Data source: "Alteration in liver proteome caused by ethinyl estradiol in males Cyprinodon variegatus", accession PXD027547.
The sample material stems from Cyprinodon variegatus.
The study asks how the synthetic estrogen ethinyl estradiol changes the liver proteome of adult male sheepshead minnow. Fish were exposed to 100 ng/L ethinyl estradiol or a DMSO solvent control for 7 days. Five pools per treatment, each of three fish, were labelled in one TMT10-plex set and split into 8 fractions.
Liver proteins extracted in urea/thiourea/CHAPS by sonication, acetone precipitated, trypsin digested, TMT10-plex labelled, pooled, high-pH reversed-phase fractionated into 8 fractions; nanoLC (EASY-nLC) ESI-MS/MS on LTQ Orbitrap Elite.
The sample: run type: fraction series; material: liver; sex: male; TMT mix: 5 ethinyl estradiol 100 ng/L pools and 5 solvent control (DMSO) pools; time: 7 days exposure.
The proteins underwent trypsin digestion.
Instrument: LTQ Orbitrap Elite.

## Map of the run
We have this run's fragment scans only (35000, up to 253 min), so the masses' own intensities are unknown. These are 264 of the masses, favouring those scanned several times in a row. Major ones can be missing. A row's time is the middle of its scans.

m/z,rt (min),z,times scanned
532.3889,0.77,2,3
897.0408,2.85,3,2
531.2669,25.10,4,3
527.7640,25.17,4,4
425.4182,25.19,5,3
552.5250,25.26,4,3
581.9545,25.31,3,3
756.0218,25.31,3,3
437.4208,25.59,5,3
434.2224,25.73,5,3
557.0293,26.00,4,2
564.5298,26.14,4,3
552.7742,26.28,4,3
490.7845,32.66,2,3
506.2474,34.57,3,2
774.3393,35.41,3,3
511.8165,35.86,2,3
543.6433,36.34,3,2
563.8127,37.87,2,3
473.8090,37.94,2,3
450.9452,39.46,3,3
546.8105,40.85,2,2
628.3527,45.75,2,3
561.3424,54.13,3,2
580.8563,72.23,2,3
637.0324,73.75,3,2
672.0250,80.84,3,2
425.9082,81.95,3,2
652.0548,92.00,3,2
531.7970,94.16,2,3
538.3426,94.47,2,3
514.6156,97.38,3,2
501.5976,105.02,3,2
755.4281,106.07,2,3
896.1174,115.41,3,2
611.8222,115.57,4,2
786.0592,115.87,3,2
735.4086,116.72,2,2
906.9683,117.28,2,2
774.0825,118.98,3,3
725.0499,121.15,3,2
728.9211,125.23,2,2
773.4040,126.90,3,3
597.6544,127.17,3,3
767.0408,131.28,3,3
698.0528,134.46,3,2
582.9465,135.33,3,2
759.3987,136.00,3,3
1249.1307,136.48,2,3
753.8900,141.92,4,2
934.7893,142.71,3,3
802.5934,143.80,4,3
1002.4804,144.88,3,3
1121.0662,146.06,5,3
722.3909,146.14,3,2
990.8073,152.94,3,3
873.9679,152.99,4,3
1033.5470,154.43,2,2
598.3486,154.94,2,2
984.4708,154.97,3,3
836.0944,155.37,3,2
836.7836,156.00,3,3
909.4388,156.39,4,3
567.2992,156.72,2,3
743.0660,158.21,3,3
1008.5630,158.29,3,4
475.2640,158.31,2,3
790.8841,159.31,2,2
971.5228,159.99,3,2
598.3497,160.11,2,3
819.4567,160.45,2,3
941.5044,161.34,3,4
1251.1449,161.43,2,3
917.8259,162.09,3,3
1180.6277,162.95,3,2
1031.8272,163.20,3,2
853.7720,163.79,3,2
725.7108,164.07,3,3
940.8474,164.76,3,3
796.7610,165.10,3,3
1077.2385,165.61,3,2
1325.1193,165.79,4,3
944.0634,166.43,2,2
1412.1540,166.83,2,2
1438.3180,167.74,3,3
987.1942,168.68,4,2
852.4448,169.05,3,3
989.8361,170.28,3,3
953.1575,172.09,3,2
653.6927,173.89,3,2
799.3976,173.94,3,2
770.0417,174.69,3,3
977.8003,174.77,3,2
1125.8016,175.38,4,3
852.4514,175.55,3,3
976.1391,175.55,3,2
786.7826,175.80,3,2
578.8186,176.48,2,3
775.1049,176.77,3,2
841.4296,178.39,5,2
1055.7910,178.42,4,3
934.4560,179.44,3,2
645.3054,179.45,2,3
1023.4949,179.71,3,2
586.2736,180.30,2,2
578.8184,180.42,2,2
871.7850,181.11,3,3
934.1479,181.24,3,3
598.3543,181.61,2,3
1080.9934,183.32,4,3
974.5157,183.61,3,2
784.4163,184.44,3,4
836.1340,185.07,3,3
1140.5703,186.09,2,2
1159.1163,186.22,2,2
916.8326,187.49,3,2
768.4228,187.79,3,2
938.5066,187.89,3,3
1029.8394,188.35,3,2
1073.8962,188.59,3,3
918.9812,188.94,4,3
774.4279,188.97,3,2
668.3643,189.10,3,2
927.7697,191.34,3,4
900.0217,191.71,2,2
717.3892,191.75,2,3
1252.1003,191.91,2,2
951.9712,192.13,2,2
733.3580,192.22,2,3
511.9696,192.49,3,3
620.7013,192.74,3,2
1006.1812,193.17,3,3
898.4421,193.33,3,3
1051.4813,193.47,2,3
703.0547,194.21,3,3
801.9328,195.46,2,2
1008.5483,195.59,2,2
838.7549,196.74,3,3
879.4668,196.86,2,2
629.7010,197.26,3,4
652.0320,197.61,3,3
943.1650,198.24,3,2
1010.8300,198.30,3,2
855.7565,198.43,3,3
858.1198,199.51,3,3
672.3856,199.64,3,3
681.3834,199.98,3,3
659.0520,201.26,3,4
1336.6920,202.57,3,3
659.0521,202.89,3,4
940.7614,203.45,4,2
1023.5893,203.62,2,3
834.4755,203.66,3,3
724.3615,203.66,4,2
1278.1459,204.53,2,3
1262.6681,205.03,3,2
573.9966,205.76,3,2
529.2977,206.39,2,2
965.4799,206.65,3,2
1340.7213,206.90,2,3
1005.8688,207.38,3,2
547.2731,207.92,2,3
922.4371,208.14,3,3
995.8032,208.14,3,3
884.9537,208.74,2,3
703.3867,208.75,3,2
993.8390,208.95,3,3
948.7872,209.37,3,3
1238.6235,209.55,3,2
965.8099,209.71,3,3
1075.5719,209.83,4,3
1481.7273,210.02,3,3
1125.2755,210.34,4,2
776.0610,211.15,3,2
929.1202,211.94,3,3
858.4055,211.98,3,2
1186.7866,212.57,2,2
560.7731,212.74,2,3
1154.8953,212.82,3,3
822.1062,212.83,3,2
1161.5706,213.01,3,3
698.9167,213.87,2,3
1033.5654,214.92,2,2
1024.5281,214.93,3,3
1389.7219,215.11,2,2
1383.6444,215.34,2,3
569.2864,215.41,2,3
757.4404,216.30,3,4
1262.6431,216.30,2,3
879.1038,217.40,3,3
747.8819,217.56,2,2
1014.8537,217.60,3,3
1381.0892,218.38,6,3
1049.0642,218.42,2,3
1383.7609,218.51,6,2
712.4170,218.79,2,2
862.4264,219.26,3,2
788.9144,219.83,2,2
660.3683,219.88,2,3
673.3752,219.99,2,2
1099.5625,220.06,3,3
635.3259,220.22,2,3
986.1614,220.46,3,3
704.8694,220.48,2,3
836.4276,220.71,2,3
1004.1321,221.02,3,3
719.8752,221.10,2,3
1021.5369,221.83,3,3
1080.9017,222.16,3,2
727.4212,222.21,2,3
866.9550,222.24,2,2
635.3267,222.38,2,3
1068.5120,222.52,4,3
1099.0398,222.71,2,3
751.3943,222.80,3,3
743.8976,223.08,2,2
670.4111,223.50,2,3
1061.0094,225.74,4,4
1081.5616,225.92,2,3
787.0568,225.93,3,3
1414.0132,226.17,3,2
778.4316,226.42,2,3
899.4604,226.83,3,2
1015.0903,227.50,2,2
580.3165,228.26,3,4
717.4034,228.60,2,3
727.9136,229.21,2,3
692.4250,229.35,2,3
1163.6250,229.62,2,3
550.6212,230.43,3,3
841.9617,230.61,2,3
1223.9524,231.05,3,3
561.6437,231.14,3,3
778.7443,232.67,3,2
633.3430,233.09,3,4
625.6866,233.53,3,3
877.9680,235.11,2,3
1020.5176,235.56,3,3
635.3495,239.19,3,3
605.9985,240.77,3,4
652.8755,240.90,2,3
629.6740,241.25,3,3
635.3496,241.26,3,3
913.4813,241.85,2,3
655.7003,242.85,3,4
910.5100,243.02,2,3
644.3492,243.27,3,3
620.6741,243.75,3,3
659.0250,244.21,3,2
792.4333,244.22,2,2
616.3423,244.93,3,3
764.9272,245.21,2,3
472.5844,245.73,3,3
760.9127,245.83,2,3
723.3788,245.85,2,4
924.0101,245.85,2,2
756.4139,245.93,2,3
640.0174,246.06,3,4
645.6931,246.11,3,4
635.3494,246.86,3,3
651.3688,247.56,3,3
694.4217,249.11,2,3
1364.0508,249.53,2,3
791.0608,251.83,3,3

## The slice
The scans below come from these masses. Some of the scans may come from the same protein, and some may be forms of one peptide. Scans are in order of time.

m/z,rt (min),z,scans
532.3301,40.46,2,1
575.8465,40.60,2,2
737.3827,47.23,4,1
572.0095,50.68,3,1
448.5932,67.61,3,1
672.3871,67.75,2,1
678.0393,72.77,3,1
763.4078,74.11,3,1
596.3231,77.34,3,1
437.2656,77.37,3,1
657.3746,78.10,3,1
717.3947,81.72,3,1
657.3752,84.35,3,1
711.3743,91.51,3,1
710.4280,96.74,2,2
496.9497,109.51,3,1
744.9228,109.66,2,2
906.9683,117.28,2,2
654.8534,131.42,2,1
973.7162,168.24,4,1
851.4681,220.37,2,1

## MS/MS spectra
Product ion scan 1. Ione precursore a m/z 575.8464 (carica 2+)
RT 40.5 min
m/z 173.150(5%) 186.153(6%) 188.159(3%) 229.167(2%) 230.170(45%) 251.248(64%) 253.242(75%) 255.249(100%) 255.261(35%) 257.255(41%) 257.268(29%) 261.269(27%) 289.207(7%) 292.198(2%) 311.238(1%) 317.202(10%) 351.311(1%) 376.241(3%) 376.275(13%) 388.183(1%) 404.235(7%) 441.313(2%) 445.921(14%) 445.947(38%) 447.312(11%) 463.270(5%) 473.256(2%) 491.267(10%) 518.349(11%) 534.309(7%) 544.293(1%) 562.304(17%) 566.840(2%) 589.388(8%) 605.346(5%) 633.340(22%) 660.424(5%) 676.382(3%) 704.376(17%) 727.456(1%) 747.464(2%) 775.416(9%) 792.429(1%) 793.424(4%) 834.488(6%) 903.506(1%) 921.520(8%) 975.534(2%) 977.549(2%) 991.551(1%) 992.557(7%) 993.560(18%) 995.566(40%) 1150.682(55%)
Annotated peaks:
  376.275 y1 +K[TMT6plex]
  447.312 y2 +A
  518.349 y3 +A
  589.388 y4 +A
  660.424 y5 +A
  834.488 y7 +SS
  317.202 b1 +[TMT6plex]-S
  404.235 b2 +S
  491.267 b3 +S
  562.304 b4 +A
  633.340 b5 +A
  704.376 b6 +A
  775.416 b7 +A
  473.256 b3-H2O
  544.293 b4-H2O
  289.207 a1
  376.241 a2
  463.270 a3
  534.309 a4
  605.346 a5
  676.382 a6
  566.840 precursor-H2O++
  1150.682 precursor
  230.170 intact tag
Peptide matches:
#1 [TMT6plex]-SSSAAAAK[TMT6plex] | almost certain
Protein: Acyl-CoA dehydrogenase/oxidase N-terminal domain-containing protein (A0A3Q2EBM9)

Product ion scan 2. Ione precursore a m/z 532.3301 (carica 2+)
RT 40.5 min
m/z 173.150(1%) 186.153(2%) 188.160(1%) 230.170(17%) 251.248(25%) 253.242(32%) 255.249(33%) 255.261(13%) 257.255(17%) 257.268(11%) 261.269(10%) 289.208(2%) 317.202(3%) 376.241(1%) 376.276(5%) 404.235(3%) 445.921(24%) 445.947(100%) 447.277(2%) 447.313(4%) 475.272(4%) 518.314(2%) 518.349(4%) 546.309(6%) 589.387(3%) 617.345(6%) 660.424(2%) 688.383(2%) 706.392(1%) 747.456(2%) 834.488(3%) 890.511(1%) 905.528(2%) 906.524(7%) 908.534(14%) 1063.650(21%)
Relative to scan 1, the neutral mass is about 87.03 Da lighter. The peaks in common include that scan's b1, b2, y1, y2, y3, y4 and y5. Moved by the same mass: that scan's b4 to 475.272 (b3 here), b5 to 546.309 (b4 here), b6 to 617.345 (b5 here), b7 to 688.383 (b6 here), y7 to 747.456 (y6 here).
Annotated peaks:
  376.276 y1 +K[TMT6plex]
  447.313 y2 +A
  518.349 y3 +A
  589.387 y4 +A
  660.424 y5 +A
  747.456 y6 +S
  317.202 b1 +[TMT6plex]-S
  404.235 b2 +S
  475.272 b3 +A
  546.309 b4 +A
  617.345 b5 +A
  688.383 b6 +A
  289.208 a1
  376.241 a2
  447.277 a3
  518.314 a4
  1063.650 precursor
  230.170 intact tag
Peptide matches:
#1 [TMT6plex]-SSAAAAK[TMT6plex] | highly likely
Protein: Acyl-CoA dehydrogenase/oxidase N-terminal domain-containing protein (A0A3Q2EBM9)

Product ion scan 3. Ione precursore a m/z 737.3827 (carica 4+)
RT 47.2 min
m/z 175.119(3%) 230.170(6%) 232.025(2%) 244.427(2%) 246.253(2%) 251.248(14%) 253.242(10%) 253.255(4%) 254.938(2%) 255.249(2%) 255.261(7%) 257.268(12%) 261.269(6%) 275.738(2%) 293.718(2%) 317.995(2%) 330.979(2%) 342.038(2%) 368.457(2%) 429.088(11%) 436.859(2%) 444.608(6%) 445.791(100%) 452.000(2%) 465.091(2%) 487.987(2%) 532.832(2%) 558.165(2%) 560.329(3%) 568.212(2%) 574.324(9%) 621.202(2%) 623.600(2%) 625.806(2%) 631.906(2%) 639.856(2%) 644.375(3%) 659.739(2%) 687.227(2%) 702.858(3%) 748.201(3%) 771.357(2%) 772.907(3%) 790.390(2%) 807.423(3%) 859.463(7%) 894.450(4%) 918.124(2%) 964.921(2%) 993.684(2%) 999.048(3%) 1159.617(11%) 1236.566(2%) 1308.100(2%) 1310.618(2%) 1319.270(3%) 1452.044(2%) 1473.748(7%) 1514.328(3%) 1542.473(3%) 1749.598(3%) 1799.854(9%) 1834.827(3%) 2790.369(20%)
Annotated peaks:
  175.119 y1 +R
  859.463 y8
  1159.617 y11 +SGR
  1799.854 y18
  790.390 b8
  574.324 b9++ +K[TMT6plex]
  772.907 b14++
  894.450 b16++ +QD
  1473.748 precursor++
  230.170 intact tag
Peptide matches:
#1 [TMT6plex]-GSSGGSGAK[TMT6plex]PAGGDQDSGRPATSTLNR | about even
Protein: Eukaryotic translation initiation factor 4 gamma, 1a (A0A3Q2GB81), if the peptide is right

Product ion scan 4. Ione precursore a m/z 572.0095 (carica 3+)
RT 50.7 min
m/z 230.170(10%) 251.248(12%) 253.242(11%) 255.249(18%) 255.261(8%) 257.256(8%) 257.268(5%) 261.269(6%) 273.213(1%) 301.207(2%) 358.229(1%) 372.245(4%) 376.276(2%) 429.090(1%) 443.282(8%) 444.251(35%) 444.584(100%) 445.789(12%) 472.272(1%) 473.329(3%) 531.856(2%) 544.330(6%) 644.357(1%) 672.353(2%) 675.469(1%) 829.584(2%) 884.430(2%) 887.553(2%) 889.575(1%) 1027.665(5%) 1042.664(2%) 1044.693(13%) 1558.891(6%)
Annotated peaks:
  376.276 y1 +K[TMT6plex]
  473.329 y2 +P
  1042.664 y5 +PDK[TMT6plex]
  358.229 b1 +[TMT6plex]-Q
  472.272 b2 +N
  672.353 b4 +AE
  884.430 b6 +PD
  644.357 a4
  230.170 intact tag
Peptide matches:
#1 [TMT6plex]-QNAEPDK[TMT6plex]PK[TMT6plex] | highly likely
Protein: Eukaryotic translation initiation factor 4 gamma, 1a (A0A3Q2GB81)

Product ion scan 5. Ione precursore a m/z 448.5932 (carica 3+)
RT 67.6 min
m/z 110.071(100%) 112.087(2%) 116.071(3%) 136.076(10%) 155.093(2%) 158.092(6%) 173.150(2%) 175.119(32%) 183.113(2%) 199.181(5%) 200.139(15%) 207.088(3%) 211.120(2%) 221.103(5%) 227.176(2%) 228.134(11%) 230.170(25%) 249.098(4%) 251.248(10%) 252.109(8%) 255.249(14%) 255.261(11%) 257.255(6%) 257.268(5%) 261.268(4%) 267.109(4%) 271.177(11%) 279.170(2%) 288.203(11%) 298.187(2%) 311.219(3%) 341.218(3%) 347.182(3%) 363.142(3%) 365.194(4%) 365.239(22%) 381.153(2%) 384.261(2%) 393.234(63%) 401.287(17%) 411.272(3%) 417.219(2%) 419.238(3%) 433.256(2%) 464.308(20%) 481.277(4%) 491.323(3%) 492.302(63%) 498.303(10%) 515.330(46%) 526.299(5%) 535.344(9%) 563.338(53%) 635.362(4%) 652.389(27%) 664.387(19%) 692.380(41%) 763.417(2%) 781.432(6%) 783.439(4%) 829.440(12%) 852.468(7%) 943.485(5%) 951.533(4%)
Annotated peaks:
  175.119 y1 +R
  288.203 y2 +I
  401.287 y3 +L
  515.330 y4 +N
  652.389 y5 +H
  781.432 y6 +E
  852.468 y7 +A
  951.533 y8 +V
  393.234 b1 +[TMT6plex]-Y
  492.302 b2 +V
  563.338 b3 +A
  692.380 b4 +E
  829.440 b5 +H
  943.485 b6 +N
  158.092 y1-NH3
  271.177 y2-NH3
  384.261 y3-NH3
  498.303 y4-NH3
  635.362 y5-NH3
  763.417 y6-H2O
  365.239 a1
  464.308 a2
  535.344 a3
  664.387 a4
  199.181 internal-LI-CO
  200.139 internal-NL-CO
  227.176 internal-LI
  228.134 internal-NL
  249.098 internal-EH-H2O
  252.109 internal-HN
  267.109 internal-EH
  341.218 internal-NLI
  363.142 internal-EHN-H2O
  365.194 internal-HNL
  381.153 internal-EHN
  110.071 imm(H)
  112.087 imm(R-NH3)
  136.076 imm(Y)
  230.170 intact tag
Peptide matches:
#1 [TMT6plex]-YVAEHNLIR | almost certain
Protein: protein-glutamine gamma-glutamyltransferase (A0A3Q2CZ39)

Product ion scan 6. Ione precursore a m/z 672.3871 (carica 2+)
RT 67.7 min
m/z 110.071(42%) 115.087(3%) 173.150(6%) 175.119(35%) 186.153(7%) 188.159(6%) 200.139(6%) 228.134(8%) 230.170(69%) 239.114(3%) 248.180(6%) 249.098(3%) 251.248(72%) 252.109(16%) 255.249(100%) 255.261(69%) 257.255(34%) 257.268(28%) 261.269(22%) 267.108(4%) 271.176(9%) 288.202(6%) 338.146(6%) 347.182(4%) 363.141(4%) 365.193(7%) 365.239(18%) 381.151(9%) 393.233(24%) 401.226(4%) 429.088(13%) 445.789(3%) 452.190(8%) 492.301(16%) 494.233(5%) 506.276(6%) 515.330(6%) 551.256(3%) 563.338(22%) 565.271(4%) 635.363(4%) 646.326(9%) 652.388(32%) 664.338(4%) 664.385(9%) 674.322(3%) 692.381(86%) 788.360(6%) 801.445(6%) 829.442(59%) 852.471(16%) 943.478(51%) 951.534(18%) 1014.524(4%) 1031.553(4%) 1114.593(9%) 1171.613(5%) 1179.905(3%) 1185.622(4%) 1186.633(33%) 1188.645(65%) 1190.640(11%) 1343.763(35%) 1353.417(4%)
Same neutral mass as scan 5, in a different charge state and at about the same time. Shared peaks include that scan's b5, b6, y1, y2, y4, y5, y7 and y8.
Annotated peaks:
  175.119 y1 +R
  288.202 y2 +I
  515.330 y4 +NL
  652.388 y5 +H
  852.471 y7 +AE
  951.534 y8 +V
  393.233 b1 +[TMT6plex]-Y
  492.301 b2 +V
  563.338 b3 +A
  692.381 b4 +E
  829.442 b5 +H
  943.478 b6 +N
  271.176 y2-NH3
  635.363 y5-NH3
  365.239 a1
  664.385 a4
  801.445 a5
  1343.763 precursor
  338.146 internal-AEH
  363.141 internal-EHN-H2O
  365.193 internal-HNL
  381.151 internal-EHN
  452.190 internal-AEHN
  494.233 internal-EHNL
  110.071 imm(H)
  230.170 intact tag
Peptide matches:
#1 [TMT6plex]-YVAEHNLIR | almost certain
Protein: protein-glutamine gamma-glutamyltransferase (A0A3Q2CZ39)

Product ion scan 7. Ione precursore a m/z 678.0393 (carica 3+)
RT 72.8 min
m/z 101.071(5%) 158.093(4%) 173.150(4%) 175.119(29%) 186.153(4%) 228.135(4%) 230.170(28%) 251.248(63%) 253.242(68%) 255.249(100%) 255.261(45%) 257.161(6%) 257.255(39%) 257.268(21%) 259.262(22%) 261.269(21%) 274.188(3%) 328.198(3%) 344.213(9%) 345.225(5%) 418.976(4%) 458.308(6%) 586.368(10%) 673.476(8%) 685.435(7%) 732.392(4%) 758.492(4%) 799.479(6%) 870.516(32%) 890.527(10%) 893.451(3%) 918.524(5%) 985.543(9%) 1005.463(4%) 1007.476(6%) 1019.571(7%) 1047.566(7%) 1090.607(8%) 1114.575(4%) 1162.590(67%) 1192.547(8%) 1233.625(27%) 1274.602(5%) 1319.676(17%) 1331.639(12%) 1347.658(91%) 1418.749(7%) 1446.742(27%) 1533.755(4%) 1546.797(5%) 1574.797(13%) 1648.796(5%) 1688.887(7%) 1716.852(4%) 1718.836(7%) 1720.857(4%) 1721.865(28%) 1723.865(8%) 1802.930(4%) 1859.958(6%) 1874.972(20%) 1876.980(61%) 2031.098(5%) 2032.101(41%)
Annotated peaks:
  175.119 y1 +R
  274.188 y2 +V
  345.225 y3 +A
  458.308 y4 +L
  586.368 y5 +Q
  685.435 y6 +V
  799.479 y7 +N
  870.516 y8 +A
  985.543 y9 +D
  1114.575 y10 +E
  1331.639 y12 +GC[Carbamidomethyl]
  1688.887 y13 +K[TMT6plex]
  344.213 b1 +[TMT6plex]-N
  758.492 b3 +K[TMT6plex]G
  918.524 b4 +C[Carbamidomethyl]
  1047.566 b5 +E
  1162.590 b6 +D
  1233.625 b7 +A
  1446.742 b9 +NV
  1574.797 b10 +Q
  158.093 y1-NH3
  257.161 y2-NH3
  328.198 y3-NH3
  673.476 a2
  890.527 a4
  1019.571 a5
  1418.749 a9
  1546.797 a10
  2032.101 precursor
  101.071 imm(Q)
  230.170 intact tag
Peptide matches:
#1 [TMT6plex]-NK[TMT6plex]GC[Carbamidomethyl]EDANVQLAVR | almost certain
Protein: protein-glutamine gamma-glutamyltransferase (A0A3Q2CZ39)

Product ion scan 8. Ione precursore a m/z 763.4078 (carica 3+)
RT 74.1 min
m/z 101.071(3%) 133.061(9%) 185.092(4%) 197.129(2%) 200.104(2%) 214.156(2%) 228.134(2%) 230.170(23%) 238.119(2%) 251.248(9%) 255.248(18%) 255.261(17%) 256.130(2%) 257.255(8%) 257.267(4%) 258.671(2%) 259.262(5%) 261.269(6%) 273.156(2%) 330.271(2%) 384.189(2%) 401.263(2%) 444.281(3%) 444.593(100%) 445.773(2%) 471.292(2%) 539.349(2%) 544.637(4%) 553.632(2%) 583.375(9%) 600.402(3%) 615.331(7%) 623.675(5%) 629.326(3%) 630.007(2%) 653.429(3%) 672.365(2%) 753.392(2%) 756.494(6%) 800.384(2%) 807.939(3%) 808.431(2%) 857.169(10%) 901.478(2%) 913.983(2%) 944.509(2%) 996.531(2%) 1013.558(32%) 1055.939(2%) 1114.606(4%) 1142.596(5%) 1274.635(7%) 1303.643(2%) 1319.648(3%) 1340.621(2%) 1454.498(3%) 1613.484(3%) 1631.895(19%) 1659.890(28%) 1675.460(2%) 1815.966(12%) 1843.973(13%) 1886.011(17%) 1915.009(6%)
Annotated peaks:
  133.061 y1 +N
  629.326 y6
  600.402 b3 +[TMT6plex]-RLT
  1013.558 b7
  1142.596 b8 +E
  1659.890 b10 +C[Carbamidomethyl]K[TMT6plex]
  1843.973 b12 +PS
  1915.009 b13 +A
  228.134 y2-H2O
  583.375 b3-NH3
  996.531 b7-NH3
  913.983 b12-NH3++
  1114.606 a8
  1631.895 a10
  238.119 internal-PSA-H2O
  256.130 internal-PSA
  384.189 internal-PSAQ
  101.071 imm(Q)
  230.170 intact tag
Peptide matches:
#1 [TMT6plex]-RLTPSNDEC[Carbamidomethyl]K[TMT6plex]PSAQLN | highly likely
Protein: protein-glutamine gamma-glutamyltransferase (A0A3Q2CZ39)

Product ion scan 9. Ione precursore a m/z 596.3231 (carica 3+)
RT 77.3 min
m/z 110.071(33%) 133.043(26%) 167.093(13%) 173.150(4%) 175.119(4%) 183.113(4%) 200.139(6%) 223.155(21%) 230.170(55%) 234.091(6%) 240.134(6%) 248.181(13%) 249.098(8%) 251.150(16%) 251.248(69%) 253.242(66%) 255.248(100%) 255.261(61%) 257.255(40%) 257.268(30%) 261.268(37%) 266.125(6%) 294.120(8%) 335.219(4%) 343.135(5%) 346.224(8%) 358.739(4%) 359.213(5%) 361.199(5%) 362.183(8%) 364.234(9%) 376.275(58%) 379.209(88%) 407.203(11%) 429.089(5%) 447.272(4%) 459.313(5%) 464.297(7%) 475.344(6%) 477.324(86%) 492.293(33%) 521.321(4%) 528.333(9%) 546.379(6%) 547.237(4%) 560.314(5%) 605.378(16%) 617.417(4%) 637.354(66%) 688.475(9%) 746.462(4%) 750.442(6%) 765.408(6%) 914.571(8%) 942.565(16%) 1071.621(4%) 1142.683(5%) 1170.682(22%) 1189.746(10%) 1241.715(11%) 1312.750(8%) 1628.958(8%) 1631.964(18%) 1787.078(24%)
Annotated peaks:
  376.275 y1 +K[TMT6plex]
  477.324 y2 +T
  637.354 y3 +C[Carbamidomethyl]
  750.442 y4 +L
  379.209 b3 +IQH
  492.293 b4 +I
  605.378 b5 +L
  765.408 b6 +C[Carbamidomethyl]
  459.313 y2-H2O
  361.199 b3-H2O
  362.183 b3-NH3
  464.297 a4
  364.234 internal-HIL
  110.071 imm(H)
  133.043 imm(C(cam))
  230.170 intact tag
Peptide matches:
#1 IQHILC[Carbamidomethyl]TGNLC[Carbamidomethyl]TK[TMT6plex] | almost certain
Protein: Vacuolar protein sorting-associated protein 29 (A0A3Q2DBW8)

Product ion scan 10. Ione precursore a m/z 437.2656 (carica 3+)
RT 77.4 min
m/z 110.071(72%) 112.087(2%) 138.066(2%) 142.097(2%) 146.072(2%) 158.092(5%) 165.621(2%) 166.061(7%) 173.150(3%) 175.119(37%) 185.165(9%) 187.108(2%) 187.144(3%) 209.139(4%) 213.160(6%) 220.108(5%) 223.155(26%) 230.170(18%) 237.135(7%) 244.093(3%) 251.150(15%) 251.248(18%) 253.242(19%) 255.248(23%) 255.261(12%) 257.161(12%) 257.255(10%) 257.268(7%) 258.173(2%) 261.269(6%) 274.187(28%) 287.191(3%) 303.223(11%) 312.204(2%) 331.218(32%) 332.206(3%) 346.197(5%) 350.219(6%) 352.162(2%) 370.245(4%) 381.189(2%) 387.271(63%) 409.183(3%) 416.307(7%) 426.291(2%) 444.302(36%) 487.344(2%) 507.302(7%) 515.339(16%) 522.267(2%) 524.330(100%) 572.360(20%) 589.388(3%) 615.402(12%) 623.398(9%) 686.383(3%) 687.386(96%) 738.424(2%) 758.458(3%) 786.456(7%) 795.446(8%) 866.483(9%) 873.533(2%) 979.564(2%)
Annotated peaks:
  175.119 y1 +R
  274.187 y2 +V
  387.271 y3 +I
  524.330 y4 +H
  623.398 y5 +V
  312.204 y5++
  738.424 y6 +D
  795.446 y7 +G
  866.483 y8 +A
  979.564 y9 +L
  331.218 b1 +[TMT6plex]-T
  444.302 b2 +L
  515.339 b3 +A
  572.360 b4 +G
  687.386 b5 +D
  786.456 b6 +V
  158.092 y1-NH3
  257.161 y2-NH3
  370.245 y3-NH3
  507.302 y4-NH3
  426.291 b2-H2O
  303.223 a1
  416.307 a2
  487.344 a3
  758.458 a6
  185.165 internal-IV-CO
  209.139 internal-VH-CO
  213.160 internal-IV
  223.155 internal-HI-CO
  237.135 internal-VH
  244.093 internal-AGD
  251.150 internal-HI
  350.219 internal-VHI
  352.162 internal-DVH
  409.183 internal-GDVH
  110.071 imm(H)
  112.087 imm(R-NH3)
  230.170 intact tag
Peptide matches:
#1 [TMT6plex]-TLAGDVHIVR | almost certain
Protein: Vacuolar protein sorting-associated protein 29 (A0A3Q2DBW8)

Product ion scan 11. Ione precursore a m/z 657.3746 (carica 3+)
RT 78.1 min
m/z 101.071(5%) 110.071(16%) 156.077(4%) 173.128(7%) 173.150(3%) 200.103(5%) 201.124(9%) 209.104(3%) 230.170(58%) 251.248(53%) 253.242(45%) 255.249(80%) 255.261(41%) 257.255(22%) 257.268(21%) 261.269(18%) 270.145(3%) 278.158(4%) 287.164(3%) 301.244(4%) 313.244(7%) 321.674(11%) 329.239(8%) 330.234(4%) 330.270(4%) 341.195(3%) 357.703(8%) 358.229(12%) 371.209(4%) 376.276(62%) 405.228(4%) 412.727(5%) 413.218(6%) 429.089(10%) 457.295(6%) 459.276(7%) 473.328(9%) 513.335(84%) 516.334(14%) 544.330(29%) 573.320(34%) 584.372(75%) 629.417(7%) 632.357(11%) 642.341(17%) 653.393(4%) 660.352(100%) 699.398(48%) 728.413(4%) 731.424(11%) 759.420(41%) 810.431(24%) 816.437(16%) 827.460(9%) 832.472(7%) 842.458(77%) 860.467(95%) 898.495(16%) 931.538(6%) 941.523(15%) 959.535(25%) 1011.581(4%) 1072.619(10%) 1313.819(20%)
Annotated peaks:
  376.276 y1 +K[TMT6plex]
  513.335 y2 +H
  584.372 y3 +A
  699.398 y4 +N[Deamidated]
  827.460 y5 +Q
  898.495 y6 +A
  1011.581 y7 +L
  358.229 b1 +[TMT6plex]-Q
  459.276 b2 +T
  573.320 b3 +N
  660.352 b4 +S
  759.420 b5 +V
  860.467 b6 +T
  959.535 b7 +V
  1072.619 b8 +L
  810.431 y5-NH3
  642.341 b4-H2O
  842.458 b6-H2O
  941.523 b7-H2O
  330.234 a1
  632.357 a4
  731.424 a5
  832.472 a6
  931.538 a7
  173.128 internal-VT-CO
  200.103 internal-AQ
  201.124 internal-VT
  209.104 internal-AH
  101.071 imm(Q)
  110.071 imm(H)
  230.170 intact tag
Peptide matches:
#1 [TMT6plex]-QTNSVTVLAQN[Deamidated]AHK[TMT6plex] | almost certain
Protein: protein-glutamine gamma-glutamyltransferase (A0A3Q2CZ39)

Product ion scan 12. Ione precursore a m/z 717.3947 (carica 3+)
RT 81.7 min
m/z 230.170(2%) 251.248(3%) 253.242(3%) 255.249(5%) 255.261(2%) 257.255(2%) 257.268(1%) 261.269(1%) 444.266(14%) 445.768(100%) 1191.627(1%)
Annotated peaks:
  1191.627 b6
  230.170 intact tag
Peptide matches:
#1 [TMT6plex]-WESSK[TMT6plex]DPAEQTGK[TMT6plex] | about even
Protein: Eukaryotic translation initiation factor 4 gamma, 1a (A0A3Q2GB81), if the peptide is right

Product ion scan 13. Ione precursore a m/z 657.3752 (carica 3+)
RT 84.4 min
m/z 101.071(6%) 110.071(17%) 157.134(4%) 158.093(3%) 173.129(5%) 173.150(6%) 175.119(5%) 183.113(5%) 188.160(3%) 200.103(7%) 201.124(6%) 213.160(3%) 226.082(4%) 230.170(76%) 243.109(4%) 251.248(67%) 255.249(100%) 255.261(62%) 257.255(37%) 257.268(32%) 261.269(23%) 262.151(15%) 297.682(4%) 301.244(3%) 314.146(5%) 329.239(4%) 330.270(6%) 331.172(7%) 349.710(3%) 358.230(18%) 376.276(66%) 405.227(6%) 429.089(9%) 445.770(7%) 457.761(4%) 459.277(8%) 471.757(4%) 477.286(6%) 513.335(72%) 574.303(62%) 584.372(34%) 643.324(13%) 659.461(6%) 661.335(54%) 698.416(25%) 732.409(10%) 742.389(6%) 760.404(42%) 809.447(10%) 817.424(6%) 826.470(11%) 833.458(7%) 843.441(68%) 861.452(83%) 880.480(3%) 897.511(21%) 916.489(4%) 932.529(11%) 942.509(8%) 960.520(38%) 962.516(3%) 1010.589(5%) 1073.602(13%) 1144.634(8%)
Same precursor as scan 11, but 6 min later. A modification may sit on another residue here, which would move the fragments between the two sites. Recurring here: scan 11's b1, b2, y1, y2 and y3.
Annotated peaks:
  376.276 y1 +K[TMT6plex]
  513.335 y2 +H
  584.372 y3 +A
  698.416 y4 +N
  349.710 y4++
  826.470 y5 +Q
  897.511 y6 +A
  1010.589 y7 +L
  358.230 b1 +[TMT6plex]-Q
  459.277 b2 +T
  574.303 b3 +N[Deamidated]
  661.335 b4 +S
  760.404 b5 +V
  861.452 b6 +T
  960.520 b7 +V
  1073.602 b8 +L
  1144.634 b9 +A
  809.447 y5-NH3
  405.227 y5-NH3++
  880.480 y6-NH3
  643.324 b4-H2O
  742.389 b5-H2O
  843.441 b6-H2O
  942.509 b7-H2O
  732.409 a5
  833.458 a6
  932.529 a7
  173.129 internal-VT-CO
  183.113 internal-VT-H2O
  200.103 internal-AQ
  201.124 internal-VT
  213.160 internal-VL
  243.109 internal-QN
  314.146 internal-AQN
  101.071 imm(Q)
  110.071 imm(H)
  230.170 intact tag
Peptide matches:
#1 [TMT6plex]-QTN[Deamidated]SVTVLAQNAHK[TMT6plex] | almost certain
Protein: protein-glutamine gamma-glutamyltransferase (A0A3Q2CZ39)

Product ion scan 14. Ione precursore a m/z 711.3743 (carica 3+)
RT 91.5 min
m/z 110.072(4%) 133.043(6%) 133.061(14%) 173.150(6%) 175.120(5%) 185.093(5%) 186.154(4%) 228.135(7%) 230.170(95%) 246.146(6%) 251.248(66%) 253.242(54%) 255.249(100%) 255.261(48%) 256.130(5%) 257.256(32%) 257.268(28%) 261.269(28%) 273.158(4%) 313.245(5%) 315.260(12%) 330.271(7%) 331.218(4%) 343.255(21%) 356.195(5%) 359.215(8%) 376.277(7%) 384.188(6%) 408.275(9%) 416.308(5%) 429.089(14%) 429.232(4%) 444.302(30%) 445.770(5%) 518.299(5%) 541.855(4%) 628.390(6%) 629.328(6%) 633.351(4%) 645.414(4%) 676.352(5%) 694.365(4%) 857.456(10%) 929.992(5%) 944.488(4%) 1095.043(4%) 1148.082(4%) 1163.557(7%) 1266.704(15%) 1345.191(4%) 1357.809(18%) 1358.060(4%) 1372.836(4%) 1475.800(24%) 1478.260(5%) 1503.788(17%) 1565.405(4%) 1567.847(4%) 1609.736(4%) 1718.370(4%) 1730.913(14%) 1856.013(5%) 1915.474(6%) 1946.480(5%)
Against scan 8, the neutral mass is about 156.10 Da lighter. Recurring here: that scan's y1 and y6. Moved by the same mass: scan 8's b3 to 444.302 (b2 here), b7 to 857.456 (b6 here), b10 to 1503.788 (b9 here).
Annotated peaks:
  133.061 y1 +N
  246.146 y2 +L
  629.328 y6
  343.255 b1 +[TMT6plex]-L
  444.302 b2 +T
  628.390 b4 +PS
  857.456 b6 +ND
  1503.788 b9 +EC[Carbamidomethyl]K[TMT6plex]
  228.135 y2-H2O
  356.195 y3-H2O
  315.260 a1
  416.308 a2
  1475.800 a9
  133.043 imm(C(cam))
  230.170 intact tag
Peptide matches:
#1 [TMT6plex]-LTPSNDEC[Carbamidomethyl]K[TMT6plex]PSAQLN | highly likely
Protein: protein-glutamine gamma-glutamyltransferase (A0A3Q2CZ39)

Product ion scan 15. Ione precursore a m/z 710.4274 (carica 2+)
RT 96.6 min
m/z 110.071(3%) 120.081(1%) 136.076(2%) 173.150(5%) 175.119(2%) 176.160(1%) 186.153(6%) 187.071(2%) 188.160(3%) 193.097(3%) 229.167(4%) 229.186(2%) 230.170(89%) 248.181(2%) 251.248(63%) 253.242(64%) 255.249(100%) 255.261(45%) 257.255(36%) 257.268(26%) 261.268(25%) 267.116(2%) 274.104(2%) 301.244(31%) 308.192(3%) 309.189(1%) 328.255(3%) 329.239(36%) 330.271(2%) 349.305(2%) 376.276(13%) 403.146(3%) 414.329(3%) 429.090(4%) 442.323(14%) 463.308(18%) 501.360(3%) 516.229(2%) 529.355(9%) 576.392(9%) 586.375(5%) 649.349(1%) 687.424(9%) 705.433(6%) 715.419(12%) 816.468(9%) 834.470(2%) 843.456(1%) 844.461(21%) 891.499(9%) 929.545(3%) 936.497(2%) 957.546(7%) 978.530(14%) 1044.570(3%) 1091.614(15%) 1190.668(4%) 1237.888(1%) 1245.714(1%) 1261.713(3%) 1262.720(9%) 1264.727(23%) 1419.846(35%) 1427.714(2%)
Annotated peaks:
  376.276 y1 +K[TMT6plex]
  463.308 y2 +S
  576.392 y3 +I
  705.433 y4 +E
  834.470 y5 +E
  891.499 y6 +G
  978.530 y7 +S
  1091.614 y8 +L
  329.239 b1 +[TMT6plex]-V
  442.323 b2 +L
  529.355 b3 +S
  586.375 b4 +G
  715.419 b5 +E
  844.461 b6 +E
  957.546 b7 +I
  1044.570 b8 +S
  687.424 y4-H2O
  816.468 y5-H2O
  301.244 a1
  414.329 a2
  501.360 a3
  929.545 a7
  1419.846 precursor
  274.104 internal-SGE
  403.146 internal-SGEE
  230.170 intact tag
Peptide matches:
#1 [TMT6plex]-VLSGEEISK[TMT6plex] | almost certain
Protein: Eukaryotic translation initiation factor 4 gamma, 1a (A0A3Q2GB81)

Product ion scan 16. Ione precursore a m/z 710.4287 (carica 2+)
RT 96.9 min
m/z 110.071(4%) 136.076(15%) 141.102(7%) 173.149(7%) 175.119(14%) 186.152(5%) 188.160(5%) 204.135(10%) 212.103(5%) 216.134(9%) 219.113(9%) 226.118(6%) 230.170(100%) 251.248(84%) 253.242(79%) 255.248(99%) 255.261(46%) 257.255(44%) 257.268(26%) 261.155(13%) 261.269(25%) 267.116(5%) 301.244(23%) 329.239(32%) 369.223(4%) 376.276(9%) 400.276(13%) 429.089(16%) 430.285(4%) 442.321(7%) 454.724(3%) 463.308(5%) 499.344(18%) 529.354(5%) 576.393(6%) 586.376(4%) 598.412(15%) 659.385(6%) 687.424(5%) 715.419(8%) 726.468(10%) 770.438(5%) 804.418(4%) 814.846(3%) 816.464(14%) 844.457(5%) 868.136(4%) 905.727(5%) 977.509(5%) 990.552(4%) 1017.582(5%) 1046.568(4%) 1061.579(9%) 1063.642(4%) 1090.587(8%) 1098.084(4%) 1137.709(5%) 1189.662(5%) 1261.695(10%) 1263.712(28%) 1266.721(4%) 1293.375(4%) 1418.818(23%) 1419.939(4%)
The same precursor as scan 15 and at about the same time. Shared peaks include that scan's b2, b3, b4, b5, b6, y1, y2 and y3.
Annotated peaks:
  376.276 y1 +K[TMT6plex]
  463.308 y2 +S
  576.393 y3 +I
  329.239 b1 +[TMT6plex]-V
  442.321 b2 +L
  529.354 b3 +S
  586.376 b4 +G
  715.419 b5 +E
  844.457 b6 +E
  687.424 y4-H2O
  816.464 y5-H2O
  301.244 a1
  230.170 intact tag
Peptide matches:
#1 [TMT6plex]-VLSGEEISK[TMT6plex] | highly likely
Protein: Eukaryotic translation initiation factor 4 gamma, 1a (A0A3Q2GB81)

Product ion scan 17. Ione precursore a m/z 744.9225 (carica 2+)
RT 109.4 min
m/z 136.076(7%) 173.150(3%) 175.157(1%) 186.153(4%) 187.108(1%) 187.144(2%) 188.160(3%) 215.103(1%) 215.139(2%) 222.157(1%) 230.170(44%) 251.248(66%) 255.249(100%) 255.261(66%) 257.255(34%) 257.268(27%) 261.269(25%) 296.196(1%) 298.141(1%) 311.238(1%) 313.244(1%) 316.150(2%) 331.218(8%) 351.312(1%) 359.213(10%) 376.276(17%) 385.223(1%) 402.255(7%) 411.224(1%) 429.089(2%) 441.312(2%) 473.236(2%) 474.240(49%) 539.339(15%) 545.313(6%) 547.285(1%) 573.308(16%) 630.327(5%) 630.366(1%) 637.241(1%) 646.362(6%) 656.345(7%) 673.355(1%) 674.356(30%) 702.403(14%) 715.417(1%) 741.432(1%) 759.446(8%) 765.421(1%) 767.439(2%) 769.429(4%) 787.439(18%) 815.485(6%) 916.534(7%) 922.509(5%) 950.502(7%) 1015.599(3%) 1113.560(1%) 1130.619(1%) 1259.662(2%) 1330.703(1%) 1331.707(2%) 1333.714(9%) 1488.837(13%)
Annotated peaks:
  376.276 y1 +K[TMT6plex]
  539.339 y2 +Y
  702.403 y3 +Y
  815.485 y4 +L
  916.534 y5 +T
  1015.599 y6 +V
  1130.619 y7 +D
  359.213 b1 +[TMT6plex]-E
  474.240 b2 +D
  573.308 b3 +V
  674.356 b4 +T
  787.439 b5 +L
  950.502 b6 +Y
  1113.560 b7 +Y
  656.345 b4-H2O
  769.429 b5-H2O
  331.218 a1
  545.313 a3
  646.362 a4
  759.446 a5
  922.509 a6
  1488.837 precursor
  298.141 internal-DVT-H2O
  316.150 internal-DVT
  136.076 imm(Y)
  230.170 intact tag
Peptide matches:
#1 [TMT6plex]-EDVTLYYK[TMT6plex] | almost certain
Protein: protein-glutamine gamma-glutamyltransferase (A0A3Q2CZ39)

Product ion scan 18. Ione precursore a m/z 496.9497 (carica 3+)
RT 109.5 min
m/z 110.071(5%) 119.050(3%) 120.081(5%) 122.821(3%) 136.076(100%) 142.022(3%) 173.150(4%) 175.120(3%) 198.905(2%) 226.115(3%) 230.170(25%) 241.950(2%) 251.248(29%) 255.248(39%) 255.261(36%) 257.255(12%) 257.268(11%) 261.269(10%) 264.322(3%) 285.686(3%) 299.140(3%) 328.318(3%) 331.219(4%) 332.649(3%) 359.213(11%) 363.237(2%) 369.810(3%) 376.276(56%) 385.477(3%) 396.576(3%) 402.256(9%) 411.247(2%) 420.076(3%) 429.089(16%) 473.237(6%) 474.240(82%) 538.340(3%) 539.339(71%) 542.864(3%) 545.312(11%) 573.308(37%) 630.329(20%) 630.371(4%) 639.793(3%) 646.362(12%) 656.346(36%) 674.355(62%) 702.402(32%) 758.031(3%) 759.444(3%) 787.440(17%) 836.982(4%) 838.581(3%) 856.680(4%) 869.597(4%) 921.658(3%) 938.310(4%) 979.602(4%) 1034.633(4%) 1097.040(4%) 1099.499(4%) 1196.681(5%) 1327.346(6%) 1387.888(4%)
The same neutral mass as scan 17, in a different charge state and at about the same time. The peaks in common include scan 17's b1, b2, b3, b4, b5, y1, y2 and y3.
Annotated peaks:
  376.276 y1 +K[TMT6plex]
  539.339 y2 +Y
  702.402 y3 +Y
  359.213 b1 +[TMT6plex]-E
  474.240 b2 +D
  573.308 b3 +V
  674.355 b4 +T
  787.440 b5 +L
  656.346 b4-H2O
  331.219 a1
  545.312 a3
  646.362 a4
  759.444 a5
  136.076 imm(Y)
  230.170 intact tag
Peptide matches:
#1 [TMT6plex]-EDVTLYYK[TMT6plex] | almost certain
Protein: protein-glutamine gamma-glutamyltransferase (A0A3Q2CZ39)

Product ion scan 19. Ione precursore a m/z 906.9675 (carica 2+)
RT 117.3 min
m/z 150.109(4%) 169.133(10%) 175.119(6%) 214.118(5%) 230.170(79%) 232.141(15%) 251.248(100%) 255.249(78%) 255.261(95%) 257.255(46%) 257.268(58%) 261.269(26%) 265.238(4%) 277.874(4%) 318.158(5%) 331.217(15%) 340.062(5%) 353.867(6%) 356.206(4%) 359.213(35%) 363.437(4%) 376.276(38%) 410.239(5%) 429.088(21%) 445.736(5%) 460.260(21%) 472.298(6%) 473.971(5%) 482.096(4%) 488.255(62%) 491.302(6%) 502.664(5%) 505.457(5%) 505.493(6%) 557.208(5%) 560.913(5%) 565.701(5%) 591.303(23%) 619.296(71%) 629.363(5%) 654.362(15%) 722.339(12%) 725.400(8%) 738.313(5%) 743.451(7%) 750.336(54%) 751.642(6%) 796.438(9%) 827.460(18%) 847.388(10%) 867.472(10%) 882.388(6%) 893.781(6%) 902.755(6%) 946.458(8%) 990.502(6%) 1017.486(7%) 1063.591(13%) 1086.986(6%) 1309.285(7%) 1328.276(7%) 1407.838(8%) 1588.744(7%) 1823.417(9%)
Annotated peaks:
  376.276 y1 +K[TMT6plex]
  491.302 y2 +D
  654.362 y3 +Y
  725.400 y4 +A
  796.438 y5 +A
  867.472 y6 +A
  1063.591 y8 +PV
  359.213 b1 +[TMT6plex]-E
  488.255 b2 +E
  619.296 b3 +M
  750.336 b4 +M
  847.388 b5 +P
  946.458 b6 +V
  1017.486 b7 +A
  331.217 a1
  460.260 a2
  591.303 a3
  722.339 a4
  214.118 internal-AAA
  410.239 internal-PVAAA
  230.170 intact tag
Peptide matches:
#1 [TMT6plex]-EEMMPVAAAYDK[TMT6plex] | almost certain
Protein: Acyl-CoA dehydrogenase/oxidase N-terminal domain-containing protein (A0A3Q2EBM9)

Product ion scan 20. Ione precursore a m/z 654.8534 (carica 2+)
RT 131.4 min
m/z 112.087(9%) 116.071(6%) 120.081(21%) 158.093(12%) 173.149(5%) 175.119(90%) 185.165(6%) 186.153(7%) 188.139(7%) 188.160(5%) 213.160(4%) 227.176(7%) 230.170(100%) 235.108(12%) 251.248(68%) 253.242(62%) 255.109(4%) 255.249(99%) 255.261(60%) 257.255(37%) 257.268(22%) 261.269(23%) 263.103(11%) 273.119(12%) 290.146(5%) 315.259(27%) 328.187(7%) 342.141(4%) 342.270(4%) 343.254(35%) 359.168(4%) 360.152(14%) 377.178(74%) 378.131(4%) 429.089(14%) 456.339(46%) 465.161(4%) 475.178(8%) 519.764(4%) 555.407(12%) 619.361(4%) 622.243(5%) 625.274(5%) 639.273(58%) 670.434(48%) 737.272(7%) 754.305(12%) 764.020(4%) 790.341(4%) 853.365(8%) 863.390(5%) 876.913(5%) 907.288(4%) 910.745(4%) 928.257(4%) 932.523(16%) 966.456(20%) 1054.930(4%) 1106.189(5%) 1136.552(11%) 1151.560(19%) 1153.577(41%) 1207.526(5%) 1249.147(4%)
Annotated peaks:
  175.119 y1 +R
  290.146 y2 +D
  377.178 y3 +S
  639.273 y5 +FD
  754.305 y6 +D
  853.365 y7 +V
  966.456 y8 +L
  343.254 b1 +[TMT6plex]-L
  456.339 b2 +L
  555.407 b3 +V
  670.434 b4 +D
  932.523 b6 +FD
  158.093 y1-NH3
  273.119 y2-NH3
  359.168 y3-H2O
  360.152 y3-NH3
  475.178 y4-NH3
  622.243 y5-NH3
  737.272 y6-NH3
  315.259 a1
  185.165 internal-LV-CO
  213.160 internal-LV
  235.108 internal-DF-CO
  263.103 internal-DF
  328.187 internal-LVD
  378.131 internal-DFD
  465.161 internal-DFDS
  112.087 imm(R-NH3)
  120.081 imm(F)
  230.170 intact tag
Peptide matches:
#1 [TMT6plex]-LLVDFDSDR | almost certain
Protein: protein-glutamine gamma-glutamyltransferase (A0A3Q2CZ39)

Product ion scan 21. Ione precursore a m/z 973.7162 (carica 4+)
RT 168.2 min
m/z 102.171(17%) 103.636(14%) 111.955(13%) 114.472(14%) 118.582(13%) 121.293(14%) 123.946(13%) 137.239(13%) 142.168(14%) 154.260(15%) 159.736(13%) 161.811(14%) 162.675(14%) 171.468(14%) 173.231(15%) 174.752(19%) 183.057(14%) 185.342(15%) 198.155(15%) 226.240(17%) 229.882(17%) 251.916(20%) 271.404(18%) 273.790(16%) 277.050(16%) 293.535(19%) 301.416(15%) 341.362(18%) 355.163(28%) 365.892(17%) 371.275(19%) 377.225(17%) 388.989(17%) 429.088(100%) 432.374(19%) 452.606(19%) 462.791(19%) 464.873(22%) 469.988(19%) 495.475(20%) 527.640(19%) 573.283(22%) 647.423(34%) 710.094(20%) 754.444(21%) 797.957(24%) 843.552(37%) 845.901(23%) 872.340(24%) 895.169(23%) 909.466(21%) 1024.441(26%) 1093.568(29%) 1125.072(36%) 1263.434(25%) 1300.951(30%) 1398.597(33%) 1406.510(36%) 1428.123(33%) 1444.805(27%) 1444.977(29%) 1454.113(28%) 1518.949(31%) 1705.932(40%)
Annotated peaks:
  647.423 y4
  843.552 y6 +PV
  573.283 b4
Peptide matches:
#1 [TMT6plex]-GNDGWQVLDPTPQELSDGEFC[Carbamidomethyl]C[Carbamidomethyl]GPC[Carbamidomethyl]PVSAIK[TMT6plex] | about even
Protein: protein-glutamine gamma-glutamyltransferase (A0A3Q2CZ39), if the peptide is right

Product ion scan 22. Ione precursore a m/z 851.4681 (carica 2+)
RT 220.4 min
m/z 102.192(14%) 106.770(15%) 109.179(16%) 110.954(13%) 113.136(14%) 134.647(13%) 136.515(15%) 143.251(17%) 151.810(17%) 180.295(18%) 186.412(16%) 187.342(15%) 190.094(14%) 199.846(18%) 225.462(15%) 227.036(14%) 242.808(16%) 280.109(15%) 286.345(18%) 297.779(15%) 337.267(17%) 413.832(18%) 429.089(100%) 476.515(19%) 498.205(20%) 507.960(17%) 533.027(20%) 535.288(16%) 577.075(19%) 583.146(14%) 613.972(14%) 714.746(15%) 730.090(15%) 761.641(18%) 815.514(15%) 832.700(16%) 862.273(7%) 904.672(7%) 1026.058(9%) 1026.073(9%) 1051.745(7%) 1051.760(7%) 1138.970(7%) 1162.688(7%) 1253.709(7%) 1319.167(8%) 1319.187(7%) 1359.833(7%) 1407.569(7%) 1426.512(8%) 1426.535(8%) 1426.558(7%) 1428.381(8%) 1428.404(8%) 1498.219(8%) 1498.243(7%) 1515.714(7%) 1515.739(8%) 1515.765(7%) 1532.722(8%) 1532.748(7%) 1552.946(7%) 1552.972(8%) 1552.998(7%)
Annotated peaks: -
Peptide matches: unidentified

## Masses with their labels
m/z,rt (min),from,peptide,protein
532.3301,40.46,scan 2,[TMT6plex]-SSAAAAK[TMT6plex],Acyl-CoA dehydrogenase/oxidase N-terminal domain-containing protein (A0A3Q2EBM9)
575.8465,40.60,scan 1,[TMT6plex]-SSSAAAAK[TMT6plex],Acyl-CoA dehydrogenase/oxidase N-terminal domain-containing protein (A0A3Q2EBM9)
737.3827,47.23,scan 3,[TMT6plex]-GSSGGSGAK[TMT6plex]PAGGDQDSGRPATSTLNR (uncertain),"Eukaryotic translation initiation factor 4 gamma, 1a (A0A3Q2GB81), if the peptide is right"
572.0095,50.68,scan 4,[TMT6plex]-QNAEPDK[TMT6plex]PK[TMT6plex],"Eukaryotic translation initiation factor 4 gamma, 1a (A0A3Q2GB81)"
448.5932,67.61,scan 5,[TMT6plex]-YVAEHNLIR,protein-glutamine gamma-glutamyltransferase (A0A3Q2CZ39)
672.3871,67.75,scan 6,[TMT6plex]-YVAEHNLIR,protein-glutamine gamma-glutamyltransferase (A0A3Q2CZ39)
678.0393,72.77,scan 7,[TMT6plex]-NK[TMT6plex]GC[Carbamidomethyl]EDANVQLAVR,protein-glutamine gamma-glutamyltransferase (A0A3Q2CZ39)
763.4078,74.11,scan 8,[TMT6plex]-RLTPSNDEC[Carbamidomethyl]K[TMT6plex]PSAQLN,protein-glutamine gamma-glutamyltransferase (A0A3Q2CZ39)
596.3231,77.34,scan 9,IQHILC[Carbamidomethyl]TGNLC[Carbamidomethyl]TK[TMT6plex],Vacuolar protein sorting-associated protein 29 (A0A3Q2DBW8)
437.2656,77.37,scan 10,[TMT6plex]-TLAGDVHIVR,Vacuolar protein sorting-associated protein 29 (A0A3Q2DBW8)
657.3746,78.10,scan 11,[TMT6plex]-QTNSVTVLAQN[Deamidated]AHK[TMT6plex],protein-glutamine gamma-glutamyltransferase (A0A3Q2CZ39)
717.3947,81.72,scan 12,[TMT6plex]-WESSK[TMT6plex]DPAEQTGK[TMT6plex] (uncertain),"Eukaryotic translation initiation factor 4 gamma, 1a (A0A3Q2GB81), if the peptide is right"
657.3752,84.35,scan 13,[TMT6plex]-QTN[Deamidated]SVTVLAQNAHK[TMT6plex],protein-glutamine gamma-glutamyltransferase (A0A3Q2CZ39)
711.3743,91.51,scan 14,[TMT6plex]-LTPSNDEC[Carbamidomethyl]K[TMT6plex]PSAQLN,protein-glutamine gamma-glutamyltransferase (A0A3Q2CZ39)
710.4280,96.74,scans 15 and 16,[TMT6plex]-VLSGEEISK[TMT6plex],"Eukaryotic translation initiation factor 4 gamma, 1a (A0A3Q2GB81)"
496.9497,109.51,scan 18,[TMT6plex]-EDVTLYYK[TMT6plex],protein-glutamine gamma-glutamyltransferase (A0A3Q2CZ39)
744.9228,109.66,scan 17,[TMT6plex]-EDVTLYYK[TMT6plex],protein-glutamine gamma-glutamyltransferase (A0A3Q2CZ39)
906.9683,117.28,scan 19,[TMT6plex]-EEMMPVAAAYDK[TMT6plex],Acyl-CoA dehydrogenase/oxidase N-terminal domain-containing protein (A0A3Q2EBM9)
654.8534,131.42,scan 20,[TMT6plex]-LLVDFDSDR,protein-glutamine gamma-glutamyltransferase (A0A3Q2CZ39)
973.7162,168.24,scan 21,[TMT6plex]-GNDGWQVLDPTPQELSDGEFC[Carbamidomethyl]C[Carbamidomethyl]GPC[Carbamidomethyl]PVSAIK[TMT6plex] (uncertain),"protein-glutamine gamma-glutamyltransferase (A0A3Q2CZ39), if the peptide is right"
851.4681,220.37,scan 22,unknown,-

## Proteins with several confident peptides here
- Scans 1, 2 and 19: 3 peptides of Acyl-CoA dehydrogenase/oxidase N-terminal domain-containing protein (A0A3Q2EBM9). These scans cover residues 20-27 and 60-71 of its 137 residues.
- Scans 4, 15 and 16: 2 peptides of Eukaryotic translation initiation factor 4 gamma, 1a (A0A3Q2GB81). These scans cover residues 621-629 and 1532-1540 of its 1694 residues. Scans 3 and 12 may belong here too.
- Scans 5, 6, 7, 8, 11, 13, 14, 17, 18 and 20: 7 peptides of protein-glutamine gamma-glutamyltransferase (A0A3Q2CZ39). These scans cover residues 430-437, 455-470, 492-505, 522-535, 548-556 and 657-665 of its 692 residues. Scan 21 may belong here too.
- Scans 9 and 10: 2 peptides of Vacuolar protein sorting-associated protein 29 (A0A3Q2DBW8). These scans cover residues 71-83 and 91-100 of its 222 residues.